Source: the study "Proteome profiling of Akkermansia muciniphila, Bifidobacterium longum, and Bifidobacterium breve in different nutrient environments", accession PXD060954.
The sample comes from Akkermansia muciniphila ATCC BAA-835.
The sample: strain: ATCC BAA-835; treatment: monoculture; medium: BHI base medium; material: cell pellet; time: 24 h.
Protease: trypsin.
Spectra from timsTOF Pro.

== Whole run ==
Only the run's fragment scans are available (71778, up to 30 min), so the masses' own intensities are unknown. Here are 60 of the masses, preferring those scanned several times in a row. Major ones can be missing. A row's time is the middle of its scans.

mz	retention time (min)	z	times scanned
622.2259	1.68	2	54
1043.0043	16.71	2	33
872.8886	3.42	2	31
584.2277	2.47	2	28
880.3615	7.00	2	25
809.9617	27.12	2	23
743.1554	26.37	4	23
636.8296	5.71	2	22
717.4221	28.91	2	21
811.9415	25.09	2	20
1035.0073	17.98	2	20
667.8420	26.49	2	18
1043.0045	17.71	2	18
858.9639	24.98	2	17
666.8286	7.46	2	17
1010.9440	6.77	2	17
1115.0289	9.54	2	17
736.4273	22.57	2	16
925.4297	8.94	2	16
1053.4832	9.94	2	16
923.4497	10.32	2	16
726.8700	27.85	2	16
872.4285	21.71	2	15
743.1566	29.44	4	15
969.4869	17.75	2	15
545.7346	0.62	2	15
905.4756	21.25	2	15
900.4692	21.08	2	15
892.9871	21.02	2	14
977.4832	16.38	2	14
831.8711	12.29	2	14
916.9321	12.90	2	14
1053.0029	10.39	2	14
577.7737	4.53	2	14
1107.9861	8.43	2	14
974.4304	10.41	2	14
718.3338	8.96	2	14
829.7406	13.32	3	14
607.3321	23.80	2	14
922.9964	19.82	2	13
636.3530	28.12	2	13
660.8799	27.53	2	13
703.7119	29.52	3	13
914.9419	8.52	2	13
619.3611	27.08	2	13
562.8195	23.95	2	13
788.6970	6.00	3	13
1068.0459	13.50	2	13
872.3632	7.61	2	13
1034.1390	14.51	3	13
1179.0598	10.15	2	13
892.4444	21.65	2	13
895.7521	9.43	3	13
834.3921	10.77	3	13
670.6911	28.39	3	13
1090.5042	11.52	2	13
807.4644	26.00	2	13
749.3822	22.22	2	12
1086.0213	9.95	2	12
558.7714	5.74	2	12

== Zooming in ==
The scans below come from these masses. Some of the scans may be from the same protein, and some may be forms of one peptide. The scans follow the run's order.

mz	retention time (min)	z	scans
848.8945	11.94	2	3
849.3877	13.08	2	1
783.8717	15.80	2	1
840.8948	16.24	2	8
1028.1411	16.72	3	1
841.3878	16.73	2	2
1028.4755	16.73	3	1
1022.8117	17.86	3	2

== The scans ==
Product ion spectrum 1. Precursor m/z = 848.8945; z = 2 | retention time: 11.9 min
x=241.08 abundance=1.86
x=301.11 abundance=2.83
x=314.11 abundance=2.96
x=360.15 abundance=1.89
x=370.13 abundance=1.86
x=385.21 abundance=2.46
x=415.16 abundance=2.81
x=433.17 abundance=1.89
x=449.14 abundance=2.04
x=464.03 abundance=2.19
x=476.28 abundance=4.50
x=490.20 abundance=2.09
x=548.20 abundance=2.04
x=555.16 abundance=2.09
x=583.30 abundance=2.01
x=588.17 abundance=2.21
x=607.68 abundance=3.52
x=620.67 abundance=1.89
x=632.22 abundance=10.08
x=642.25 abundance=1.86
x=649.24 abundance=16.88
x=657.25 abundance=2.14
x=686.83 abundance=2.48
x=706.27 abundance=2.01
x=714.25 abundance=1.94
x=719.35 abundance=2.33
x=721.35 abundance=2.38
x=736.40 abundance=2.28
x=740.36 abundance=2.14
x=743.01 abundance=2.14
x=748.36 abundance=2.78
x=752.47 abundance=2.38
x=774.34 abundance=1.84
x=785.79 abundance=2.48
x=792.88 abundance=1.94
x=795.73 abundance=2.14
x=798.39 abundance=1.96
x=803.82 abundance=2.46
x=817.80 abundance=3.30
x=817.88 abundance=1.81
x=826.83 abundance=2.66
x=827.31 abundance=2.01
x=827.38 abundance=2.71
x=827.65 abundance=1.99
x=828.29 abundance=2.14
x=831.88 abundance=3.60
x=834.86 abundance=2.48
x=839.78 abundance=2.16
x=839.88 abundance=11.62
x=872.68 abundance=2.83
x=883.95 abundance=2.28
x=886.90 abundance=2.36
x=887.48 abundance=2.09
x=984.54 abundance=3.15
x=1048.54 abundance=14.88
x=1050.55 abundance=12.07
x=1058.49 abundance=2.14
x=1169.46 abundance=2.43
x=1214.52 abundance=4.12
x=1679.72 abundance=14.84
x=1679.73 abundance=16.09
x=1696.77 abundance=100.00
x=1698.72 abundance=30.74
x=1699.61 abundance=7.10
Fragment annotation: 476.28 (y(4)) | 736.40 (y(6) +LM[Oxidation]) | 1048.54 (y(9) +PNT) | 748.36 (y(14)++) | 433.17 (b(5)) | 649.24 (b(7) +SE) | 984.54 (y(9)-CH4SO) | 415.16 (b(5)-H2O) | 632.22 (b(7)-NH3) | 839.88 (p-H2O++) | 1696.77 (p)
ID: NSGSSSEPNTLM[Oxidation]STIR
Confidence: highly likely

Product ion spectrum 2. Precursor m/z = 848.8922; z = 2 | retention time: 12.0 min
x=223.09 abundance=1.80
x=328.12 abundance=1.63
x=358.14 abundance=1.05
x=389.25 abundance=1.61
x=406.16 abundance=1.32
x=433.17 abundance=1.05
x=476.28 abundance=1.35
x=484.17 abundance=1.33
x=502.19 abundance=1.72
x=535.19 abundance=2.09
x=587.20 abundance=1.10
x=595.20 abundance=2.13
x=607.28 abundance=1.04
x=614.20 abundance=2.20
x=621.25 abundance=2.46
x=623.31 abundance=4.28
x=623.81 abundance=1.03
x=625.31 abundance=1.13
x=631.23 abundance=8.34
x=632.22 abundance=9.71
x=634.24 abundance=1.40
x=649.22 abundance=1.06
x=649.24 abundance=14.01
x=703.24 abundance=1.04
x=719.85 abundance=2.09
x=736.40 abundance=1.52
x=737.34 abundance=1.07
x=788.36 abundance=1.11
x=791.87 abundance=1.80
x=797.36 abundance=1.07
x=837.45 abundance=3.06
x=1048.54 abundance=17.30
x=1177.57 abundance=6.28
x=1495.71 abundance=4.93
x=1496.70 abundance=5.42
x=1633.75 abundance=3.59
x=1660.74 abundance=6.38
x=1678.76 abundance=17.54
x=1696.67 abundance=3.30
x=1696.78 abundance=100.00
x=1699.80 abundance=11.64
Same precursor as scan 1 and at about the same time. The peaks in common include that scan's b(5), b(7), y(4), y(6) and y(9).
Fragment annotation: 389.25 (y(3) +TIR) | 476.28 (y(4) +S) | 623.31 (y(5) +M[Oxidation]) | 736.40 (y(6) +L) | 837.45 (y(7) +T) | 1048.54 (y(9) +PN) | 1177.57 (y(10) +E) | 719.85 (y(13)++ +SSS) | 1495.71 (y(14) +G) | 791.87 (y(15)++ +S) | 433.17 (b(5)) | 649.24 (b(7) +SE) | 623.81 (y(11)-H2O++) | 328.12 (b(4)-H2O) | 502.19 (b(6)-H2O) | 631.23 (b(7)-H2O) | 632.22 (b(7)-NH3) | 621.25 (a(7)) | 1696.78 (p) | 1496.70 (y(14) M+1)
ID: NSGSSSEPNTLM[Oxidation]STIR
Confidence: almost certain

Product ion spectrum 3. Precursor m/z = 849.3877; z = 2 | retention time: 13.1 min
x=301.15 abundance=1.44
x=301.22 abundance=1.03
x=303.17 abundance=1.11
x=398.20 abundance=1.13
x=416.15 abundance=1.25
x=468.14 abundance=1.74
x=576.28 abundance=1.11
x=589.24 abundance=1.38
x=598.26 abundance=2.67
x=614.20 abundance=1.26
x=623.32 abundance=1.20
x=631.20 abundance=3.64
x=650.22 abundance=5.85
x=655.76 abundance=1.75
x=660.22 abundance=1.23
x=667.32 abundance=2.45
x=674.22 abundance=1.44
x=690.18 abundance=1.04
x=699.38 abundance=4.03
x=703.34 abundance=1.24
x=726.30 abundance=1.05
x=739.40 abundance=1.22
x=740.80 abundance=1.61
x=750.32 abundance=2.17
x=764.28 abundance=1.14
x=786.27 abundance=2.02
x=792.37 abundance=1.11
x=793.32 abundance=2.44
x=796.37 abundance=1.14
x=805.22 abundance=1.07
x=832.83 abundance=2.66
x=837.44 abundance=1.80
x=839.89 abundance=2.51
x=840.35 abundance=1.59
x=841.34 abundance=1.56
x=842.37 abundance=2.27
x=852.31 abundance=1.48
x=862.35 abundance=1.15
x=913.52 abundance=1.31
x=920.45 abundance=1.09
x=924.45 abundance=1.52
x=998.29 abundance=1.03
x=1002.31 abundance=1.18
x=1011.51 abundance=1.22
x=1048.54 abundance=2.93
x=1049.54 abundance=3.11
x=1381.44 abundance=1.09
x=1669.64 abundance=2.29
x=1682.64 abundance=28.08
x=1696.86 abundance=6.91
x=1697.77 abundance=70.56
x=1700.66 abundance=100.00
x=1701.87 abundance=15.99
Fragment annotation: no assignments
ID: none found

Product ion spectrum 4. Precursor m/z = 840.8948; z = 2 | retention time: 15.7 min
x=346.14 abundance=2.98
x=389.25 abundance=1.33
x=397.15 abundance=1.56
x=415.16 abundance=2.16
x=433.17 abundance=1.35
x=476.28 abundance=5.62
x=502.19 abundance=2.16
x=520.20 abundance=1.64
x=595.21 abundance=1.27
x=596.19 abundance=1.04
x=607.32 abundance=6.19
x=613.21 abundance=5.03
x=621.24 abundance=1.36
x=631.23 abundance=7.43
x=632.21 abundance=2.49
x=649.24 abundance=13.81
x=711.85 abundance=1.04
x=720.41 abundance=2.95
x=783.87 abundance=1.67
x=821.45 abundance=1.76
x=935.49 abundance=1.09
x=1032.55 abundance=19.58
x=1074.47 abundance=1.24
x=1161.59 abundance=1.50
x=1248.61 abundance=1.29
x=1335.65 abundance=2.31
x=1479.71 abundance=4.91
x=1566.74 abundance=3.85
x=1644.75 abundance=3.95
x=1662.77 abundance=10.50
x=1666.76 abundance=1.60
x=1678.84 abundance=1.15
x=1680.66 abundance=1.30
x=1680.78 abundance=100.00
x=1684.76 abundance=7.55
Against scan 2, this peptide measures about 15.99 Da lighter. The peaks in common include that scan's b(5), b(7), y(3) and y(4). Shifted by that mass: that scan's y(5) to 607.32, y(6) to 720.41, y(7) to 821.45, y(9) to 1032.55, y(10) to 1161.59.
Fragment annotation: 389.25 (y(3) +TIR) | 476.28 (y(4) +S) | 607.32 (y(5) +M) | 720.41 (y(6) +L) | 821.45 (y(7) +T) | 935.49 (y(8) +N) | 1032.55 (y(9) +P) | 1161.59 (y(10) +E) | 1248.61 (y(11) +S) | 1335.65 (y(12) +S) | 711.85 (y(13)++ +S) | 1479.71 (y(14) +G) | 1566.74 (y(15) +S) | 783.87 (y(15)++) | 346.14 (b(4)) | 433.17 (b(5) +S) | 520.20 (b(6) +S) | 649.24 (b(7) +E) | 1074.47 (b(11)) | 415.16 (b(5)-H2O) | 502.19 (b(6)-H2O) | 631.23 (b(7)-H2O) | 632.21 (b(7)-NH3) | 621.24 (a(7)) | 1680.78 (p)
ID: NSGSSSEPNTLMSTIR
Confidence: almost certain

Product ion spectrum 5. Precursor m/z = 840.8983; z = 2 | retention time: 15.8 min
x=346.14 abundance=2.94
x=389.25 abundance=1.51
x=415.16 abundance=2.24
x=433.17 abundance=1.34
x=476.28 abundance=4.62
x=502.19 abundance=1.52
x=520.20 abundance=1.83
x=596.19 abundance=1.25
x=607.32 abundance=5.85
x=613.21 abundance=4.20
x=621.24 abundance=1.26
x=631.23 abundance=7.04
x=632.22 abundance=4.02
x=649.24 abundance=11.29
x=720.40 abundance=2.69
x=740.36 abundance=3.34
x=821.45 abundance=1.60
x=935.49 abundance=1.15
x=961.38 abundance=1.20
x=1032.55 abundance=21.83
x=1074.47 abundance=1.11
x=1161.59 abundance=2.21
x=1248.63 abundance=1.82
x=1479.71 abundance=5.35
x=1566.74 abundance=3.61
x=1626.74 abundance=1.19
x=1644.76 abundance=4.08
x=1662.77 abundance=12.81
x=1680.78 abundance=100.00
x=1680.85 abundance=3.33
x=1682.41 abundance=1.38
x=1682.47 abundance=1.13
The same precursor as scan 4 and at about the same time. Recurring here: scan 4's y(6), y(7), y(8), y(9), y(10), y(11), y(14) and y(15).
Fragment annotation: 389.25 (y(3) +TIR) | 476.28 (y(4) +S) | 607.32 (y(5) +M) | 720.40 (y(6) +L) | 821.45 (y(7) +T) | 935.49 (y(8) +N) | 1032.55 (y(9) +P) | 1161.59 (y(10) +E) | 1248.63 (y(11) +S) | 1479.71 (y(14) +GSS) | 740.36 (y(14)++) | 1566.74 (y(15) +S) | 346.14 (b(4)) | 433.17 (b(5) +S) | 520.20 (b(6) +S) | 649.24 (b(7) +E) | 961.38 (b(10) +PNT) | 1074.47 (b(11) +L) | 415.16 (b(5)-H2O) | 502.19 (b(6)-H2O) | 631.23 (b(7)-H2O) | 632.22 (b(7)-NH3) | 621.24 (a(7)) | 1680.78 (p)
ID: NSGSSSEPNTLMSTIR
Confidence: almost certain

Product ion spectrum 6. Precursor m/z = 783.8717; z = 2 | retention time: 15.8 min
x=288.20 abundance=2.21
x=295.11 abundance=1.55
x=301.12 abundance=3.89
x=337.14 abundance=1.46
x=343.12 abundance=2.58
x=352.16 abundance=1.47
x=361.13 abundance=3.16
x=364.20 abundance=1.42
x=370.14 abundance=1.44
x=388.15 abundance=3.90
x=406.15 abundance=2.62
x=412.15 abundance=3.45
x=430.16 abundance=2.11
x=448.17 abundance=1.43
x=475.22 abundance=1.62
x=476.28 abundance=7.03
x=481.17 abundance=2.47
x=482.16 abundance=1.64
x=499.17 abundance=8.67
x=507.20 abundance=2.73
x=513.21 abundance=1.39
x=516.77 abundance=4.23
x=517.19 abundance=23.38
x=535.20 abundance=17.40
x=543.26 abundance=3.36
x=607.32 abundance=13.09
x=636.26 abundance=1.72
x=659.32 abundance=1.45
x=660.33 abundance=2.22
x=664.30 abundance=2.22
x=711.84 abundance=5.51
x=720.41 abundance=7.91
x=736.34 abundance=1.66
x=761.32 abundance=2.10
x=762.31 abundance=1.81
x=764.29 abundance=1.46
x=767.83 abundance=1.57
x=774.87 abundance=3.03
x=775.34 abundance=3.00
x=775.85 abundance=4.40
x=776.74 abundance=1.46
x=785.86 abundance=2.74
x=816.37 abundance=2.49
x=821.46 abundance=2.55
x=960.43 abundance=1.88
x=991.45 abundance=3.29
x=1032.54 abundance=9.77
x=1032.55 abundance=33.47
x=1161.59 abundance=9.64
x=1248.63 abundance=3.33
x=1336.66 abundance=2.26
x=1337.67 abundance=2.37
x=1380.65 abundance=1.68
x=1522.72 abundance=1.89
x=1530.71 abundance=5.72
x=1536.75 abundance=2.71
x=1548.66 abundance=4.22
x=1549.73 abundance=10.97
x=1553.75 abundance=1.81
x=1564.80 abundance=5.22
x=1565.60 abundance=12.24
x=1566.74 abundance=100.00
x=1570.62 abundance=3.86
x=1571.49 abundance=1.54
Relative to scan 4, this peptide measures about 114.05 Da lighter. The peaks in common include that scan's y(4), y(5), y(6), y(7), y(9), y(10), y(11) and y(13)++. Moved by the same mass: scan 4's b(6) to 406.15 (b(5) here), b(7) to 535.20 (b(6) here), b(11) to 960.43 (b(10) here).
Fragment annotation: 288.20 (y(2) +IR) | 476.28 (y(4) +ST) | 607.32 (y(5) +M) | 720.41 (y(6) +L) | 821.46 (y(7) +T) | 1032.55 (y(9) +PN) | 516.77 (y(9)++) | 1161.59 (y(10) +E) | 1248.63 (y(11) +S) | 711.84 (y(13)++ +SS) | 406.15 (b(5)) | 535.20 (b(6) +E) | 960.43 (b(10)) | 659.32 (y(12)-H2O++) | 301.12 (b(4)-H2O) | 388.15 (b(5)-H2O) | 517.19 (b(6)-H2O) | 507.20 (a(6)) | 774.87 (p-H2O++) | 1566.74 (p)
ID: SGSSSEPNTLMSTIR
Confidence: almost certain

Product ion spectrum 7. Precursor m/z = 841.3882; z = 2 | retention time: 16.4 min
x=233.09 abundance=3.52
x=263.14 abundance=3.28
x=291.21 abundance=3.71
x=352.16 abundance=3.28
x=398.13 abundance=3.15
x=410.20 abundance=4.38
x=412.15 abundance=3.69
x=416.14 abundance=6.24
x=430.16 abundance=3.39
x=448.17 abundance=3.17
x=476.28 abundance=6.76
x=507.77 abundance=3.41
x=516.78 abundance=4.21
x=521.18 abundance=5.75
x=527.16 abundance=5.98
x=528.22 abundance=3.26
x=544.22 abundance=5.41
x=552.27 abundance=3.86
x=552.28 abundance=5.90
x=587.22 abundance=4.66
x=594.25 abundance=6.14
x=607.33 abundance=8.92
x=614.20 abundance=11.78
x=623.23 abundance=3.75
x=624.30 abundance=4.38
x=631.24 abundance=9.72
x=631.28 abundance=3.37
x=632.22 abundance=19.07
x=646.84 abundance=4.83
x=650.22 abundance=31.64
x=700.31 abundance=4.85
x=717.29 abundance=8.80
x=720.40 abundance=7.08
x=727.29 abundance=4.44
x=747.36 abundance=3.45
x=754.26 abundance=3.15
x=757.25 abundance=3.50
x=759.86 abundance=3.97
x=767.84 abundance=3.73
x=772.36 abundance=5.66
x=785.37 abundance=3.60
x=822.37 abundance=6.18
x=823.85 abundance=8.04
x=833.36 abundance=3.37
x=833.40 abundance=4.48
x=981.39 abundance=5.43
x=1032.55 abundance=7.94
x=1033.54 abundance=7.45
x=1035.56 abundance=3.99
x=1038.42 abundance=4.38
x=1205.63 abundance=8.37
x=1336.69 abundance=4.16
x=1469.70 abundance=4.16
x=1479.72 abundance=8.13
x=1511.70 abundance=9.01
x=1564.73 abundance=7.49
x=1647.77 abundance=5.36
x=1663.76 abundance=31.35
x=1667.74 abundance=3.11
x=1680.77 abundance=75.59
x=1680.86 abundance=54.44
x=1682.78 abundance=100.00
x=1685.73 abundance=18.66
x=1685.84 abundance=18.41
Compared with scan 5, this peptide measures about 0.98 Da heavier. The peaks in common include that scan's y(4), y(5), y(6), y(9) and y(14). Moved by the same mass: that scan's b(6) to 521.18, b(7) to 650.22.
Fragment annotation: 476.28 (y(4)) | 607.33 (y(5) +M) | 720.40 (y(6) +L) | 1032.55 (y(9) +PNT) | 516.78 (y(9)++) | 1479.72 (y(14)) | 521.18 (b(6)) | 650.22 (b(7) +E) | 507.77 (y(9)-H2O++) | 416.14 (b(5)-H2O) | 632.22 (b(7)-H2O)
ID: N[Deamidated]SGSSSEPNTLMSTIR
Confidence: more likely than not

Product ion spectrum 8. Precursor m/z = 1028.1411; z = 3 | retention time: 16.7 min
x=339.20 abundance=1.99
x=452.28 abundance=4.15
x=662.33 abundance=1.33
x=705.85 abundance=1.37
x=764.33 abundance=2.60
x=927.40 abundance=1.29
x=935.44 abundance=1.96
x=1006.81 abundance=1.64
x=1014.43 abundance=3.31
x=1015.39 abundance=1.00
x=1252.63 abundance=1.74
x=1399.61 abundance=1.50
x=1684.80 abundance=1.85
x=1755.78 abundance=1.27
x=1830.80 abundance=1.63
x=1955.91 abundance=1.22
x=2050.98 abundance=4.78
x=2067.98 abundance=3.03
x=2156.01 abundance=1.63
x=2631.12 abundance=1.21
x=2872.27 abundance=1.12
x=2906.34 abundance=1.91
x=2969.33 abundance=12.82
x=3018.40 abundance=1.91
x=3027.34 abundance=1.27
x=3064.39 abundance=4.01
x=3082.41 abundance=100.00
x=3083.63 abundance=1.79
Fragment annotation: 764.33 (y(6)) | 927.40 (y(7) +Y) | 1014.43 (y(8) +S) | 1399.61 (y(13)) | 1830.80 (y(18)) | 2631.12 (y(25)) | 2872.27 (y(27) +QL) | 2969.33 (y(28) +P) | 339.20 (b(3) +IPQ) | 452.28 (b(4) +L) | 1252.63 (b(11)) | 662.33 (b(12)++ +A) | 705.85 (b(13)++ +S) | 1955.91 (b(20)) | 2156.01 (b(22) +IS) | 2050.98 (b(21)-H2O) | 1006.81 (p-CH4SO+++) | 3082.41 (p)
ID: IPQLTFENATHASSGEGGASISYM[Oxidation]QAQDR
Confidence: highly likely

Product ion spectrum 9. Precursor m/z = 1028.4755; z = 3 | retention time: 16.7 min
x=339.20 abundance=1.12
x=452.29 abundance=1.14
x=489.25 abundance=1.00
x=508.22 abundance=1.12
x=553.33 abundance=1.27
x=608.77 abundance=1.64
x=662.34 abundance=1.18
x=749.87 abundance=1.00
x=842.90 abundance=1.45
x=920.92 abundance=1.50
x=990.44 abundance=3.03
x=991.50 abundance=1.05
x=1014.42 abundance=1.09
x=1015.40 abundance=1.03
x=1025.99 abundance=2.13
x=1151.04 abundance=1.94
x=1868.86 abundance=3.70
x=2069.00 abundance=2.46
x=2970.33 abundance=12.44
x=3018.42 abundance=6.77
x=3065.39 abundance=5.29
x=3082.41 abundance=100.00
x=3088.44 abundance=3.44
Fragment annotation: 489.25 (y(4)) | 1014.42 (y(8)) | 339.20 (b(3) +IPQ) | 452.29 (b(4) +L) | 553.33 (b(5) +T) | 662.34 (b(12)++) | 1868.86 (b(19)) | 2069.00 (b(21) +SI) | 1025.99 (b(21)-H2O++) | 1151.04 (b(23)-H2O++) | 3082.41 (p)
ID: IPQLTFENATHASSGEGGASISYM[Oxidation]QAQDR picked at isotope +1
Confidence: highly likely

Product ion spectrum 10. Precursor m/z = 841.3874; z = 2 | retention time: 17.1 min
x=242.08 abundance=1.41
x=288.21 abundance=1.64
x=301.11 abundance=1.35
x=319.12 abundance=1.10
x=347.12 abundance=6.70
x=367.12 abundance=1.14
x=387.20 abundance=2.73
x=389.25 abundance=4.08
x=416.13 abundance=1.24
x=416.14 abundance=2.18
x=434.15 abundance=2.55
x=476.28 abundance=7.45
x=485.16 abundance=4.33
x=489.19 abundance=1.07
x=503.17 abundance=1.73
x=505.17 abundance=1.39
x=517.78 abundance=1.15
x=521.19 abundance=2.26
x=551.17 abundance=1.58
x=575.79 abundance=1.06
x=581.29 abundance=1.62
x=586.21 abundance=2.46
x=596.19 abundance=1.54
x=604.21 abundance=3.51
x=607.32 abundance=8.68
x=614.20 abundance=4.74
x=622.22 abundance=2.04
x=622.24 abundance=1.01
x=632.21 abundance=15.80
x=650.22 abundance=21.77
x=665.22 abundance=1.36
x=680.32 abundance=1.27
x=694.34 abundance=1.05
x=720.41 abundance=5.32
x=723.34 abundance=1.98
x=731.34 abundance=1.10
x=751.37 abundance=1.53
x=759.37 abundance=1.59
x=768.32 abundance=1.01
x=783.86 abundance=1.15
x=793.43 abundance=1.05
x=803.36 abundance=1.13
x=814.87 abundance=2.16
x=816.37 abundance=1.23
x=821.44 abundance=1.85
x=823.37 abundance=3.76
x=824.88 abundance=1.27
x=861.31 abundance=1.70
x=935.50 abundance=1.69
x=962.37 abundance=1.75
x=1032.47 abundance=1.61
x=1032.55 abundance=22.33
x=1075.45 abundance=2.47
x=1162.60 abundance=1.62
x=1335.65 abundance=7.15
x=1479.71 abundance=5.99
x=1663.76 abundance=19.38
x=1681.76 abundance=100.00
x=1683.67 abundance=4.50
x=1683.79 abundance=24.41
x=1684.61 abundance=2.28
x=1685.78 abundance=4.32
Relative to scan 5, this peptide measures about 0.98 Da heavier. Recurring here: that scan's y(3), y(4), y(5), y(6), y(7), y(8), y(9) and y(14). Shifted by that mass: scan 5's b(4) to 347.12, b(5) to 434.15, b(6) to 521.19, b(7) to 650.22, b(10) to 962.37.
Fragment annotation: 288.21 (y(2) +IR) | 389.25 (y(3) +T) | 476.28 (y(4) +S) | 607.32 (y(5) +M) | 720.41 (y(6) +L) | 821.44 (y(7) +T) | 935.50 (y(8) +N) | 1032.55 (y(9) +P) | 581.29 (y(10)++ +E) | 1335.65 (y(12) +SS) | 1479.71 (y(14) +GS) | 783.86 (y(15)++ +S) | 347.12 (b(4)) | 434.15 (b(5) +S) | 521.19 (b(6) +S) | 650.22 (b(7) +E) | 861.31 (b(9) +PN) | 962.37 (b(10) +T) | 1075.45 (b(11) +L) | 731.34 (y(14)-H2O++) | 242.08 (b(3)-H2O) | 416.14 (b(5)-H2O) | 503.17 (b(6)-H2O) | 632.21 (b(7)-H2O) | 319.12 (a(4)) | 1681.76 (p)
ID: N[Deamidated]SGSSSEPNTLMSTIR
Confidence: almost certain

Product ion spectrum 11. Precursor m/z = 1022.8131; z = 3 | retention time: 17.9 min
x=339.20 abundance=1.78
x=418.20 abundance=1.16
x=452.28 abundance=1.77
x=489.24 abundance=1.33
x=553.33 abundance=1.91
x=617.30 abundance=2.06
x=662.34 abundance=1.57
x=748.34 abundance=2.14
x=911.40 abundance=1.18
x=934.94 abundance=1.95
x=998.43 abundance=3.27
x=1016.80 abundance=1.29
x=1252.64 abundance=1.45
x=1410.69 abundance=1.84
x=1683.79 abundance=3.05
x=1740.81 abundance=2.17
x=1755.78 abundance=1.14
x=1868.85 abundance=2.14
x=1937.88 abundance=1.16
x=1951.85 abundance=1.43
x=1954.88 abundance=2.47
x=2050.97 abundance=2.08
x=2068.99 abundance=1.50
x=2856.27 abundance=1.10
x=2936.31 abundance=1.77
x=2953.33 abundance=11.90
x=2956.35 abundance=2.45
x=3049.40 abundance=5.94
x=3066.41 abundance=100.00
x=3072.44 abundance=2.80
Against scan 8, this peptide measures about 15.98 Da lighter. Recurring here: scan 8's b(3), b(4), b(11) and b(12)++. Moved by the same mass: that scan's y(6) to 748.34, y(7) to 911.40, y(8) to 998.43, y(27) to 2856.27, y(28) to 2953.33.
Fragment annotation: 418.20 (y(3) +QDR) | 489.24 (y(4) +A) | 617.30 (y(5) +Q) | 748.34 (y(6) +M) | 911.40 (y(7) +Y) | 998.43 (y(8) +S) | 1951.85 (y(19)) | 2856.27 (y(27)) | 2953.33 (y(28) +P) | 339.20 (b(3) +IPQ) | 452.28 (b(4) +L) | 553.33 (b(5) +T) | 1252.64 (b(11)) | 662.34 (b(12)++ +A) | 1410.69 (b(13) +S) | 1683.79 (b(16) +SGE) | 1740.81 (b(17) +G) | 1868.85 (b(19) +GA) | 934.94 (b(19)++) | 2068.99 (b(21) +SI) | 2936.31 (y(28)-NH3) | 1937.88 (b(20)-H2O) | 2050.97 (b(21)-H2O) | 1016.80 (p-H2O+++) | 3066.41 (p)
ID: IPQLTFENATHASSGEGGASISYMQAQDR
Confidence: almost certain

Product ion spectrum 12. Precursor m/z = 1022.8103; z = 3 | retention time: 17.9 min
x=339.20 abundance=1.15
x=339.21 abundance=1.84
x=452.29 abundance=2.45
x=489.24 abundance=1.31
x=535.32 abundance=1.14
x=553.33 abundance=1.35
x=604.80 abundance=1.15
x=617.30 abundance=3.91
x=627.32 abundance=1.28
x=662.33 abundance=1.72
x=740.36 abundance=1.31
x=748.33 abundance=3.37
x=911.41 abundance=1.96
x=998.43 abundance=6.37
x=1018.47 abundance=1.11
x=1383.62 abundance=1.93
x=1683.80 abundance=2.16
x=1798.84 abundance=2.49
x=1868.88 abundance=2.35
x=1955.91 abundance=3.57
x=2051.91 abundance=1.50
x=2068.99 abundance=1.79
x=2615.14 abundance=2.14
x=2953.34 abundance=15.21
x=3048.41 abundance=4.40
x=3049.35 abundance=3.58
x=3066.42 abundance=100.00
The same precursor as scan 11 and at about the same time. The peaks in common include scan 11's b(19), b(21), y(4), y(5), y(6), y(7), y(8) and y(28).
Fragment annotation: 489.24 (y(4)) | 617.30 (y(5) +Q) | 748.33 (y(6) +M) | 911.41 (y(7) +Y) | 998.43 (y(8) +S) | 1383.62 (y(13)) | 2615.14 (y(25)) | 2953.34 (y(28) +PQL) | 339.20 (b(3) +IPQ) | 452.29 (b(4) +L) | 553.33 (b(5) +T) | 662.33 (b(12)++) | 1683.80 (b(16)) | 1868.88 (b(19) +GGA) | 1955.91 (b(20) +S) | 2068.99 (b(21) +I) | 535.32 (b(5)-H2O) | 740.36 (b(14)-H2O++) | 3066.42 (p)
ID: IPQLTFENATHASSGEGGASISYMQAQDR
Confidence: highly likely

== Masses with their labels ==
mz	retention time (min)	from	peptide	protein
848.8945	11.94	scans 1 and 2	NSGSSSEPNTLM[Oxidation]STIR	Secreted protein (B2UMY8)
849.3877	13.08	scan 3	unknown	-
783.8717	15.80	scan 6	SGSSSEPNTLMSTIR	Secreted protein (B2UMY8)
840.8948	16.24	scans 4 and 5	NSGSSSEPNTLMSTIR	Secreted protein (B2UMY8)
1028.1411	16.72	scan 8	IPQLTFENATHASSGEGGASISYM[Oxidation]QAQDR	Secreted protein (B2UMY8)
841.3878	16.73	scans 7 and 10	N[Deamidated]SGSSSEPNTLMSTIR	Secreted protein (B2UMY8)
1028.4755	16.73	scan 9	IPQLTFENATHASSGEGGASISYM[Oxidation]QAQDR picked at isotope +1	Secreted protein (B2UMY8)
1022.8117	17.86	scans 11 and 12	IPQLTFENATHASSGEGGASISYMQAQDR	Secreted protein (B2UMY8)

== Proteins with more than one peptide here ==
- Scans 1, 2, 4, 5, 6, 8, 9, 10, 11 and 12: 3 peptides of Secreted protein (Amuc_0355, B2UMY8). These scans cover residues 109-153 of its 171 residues. Scan 7 may belong here too.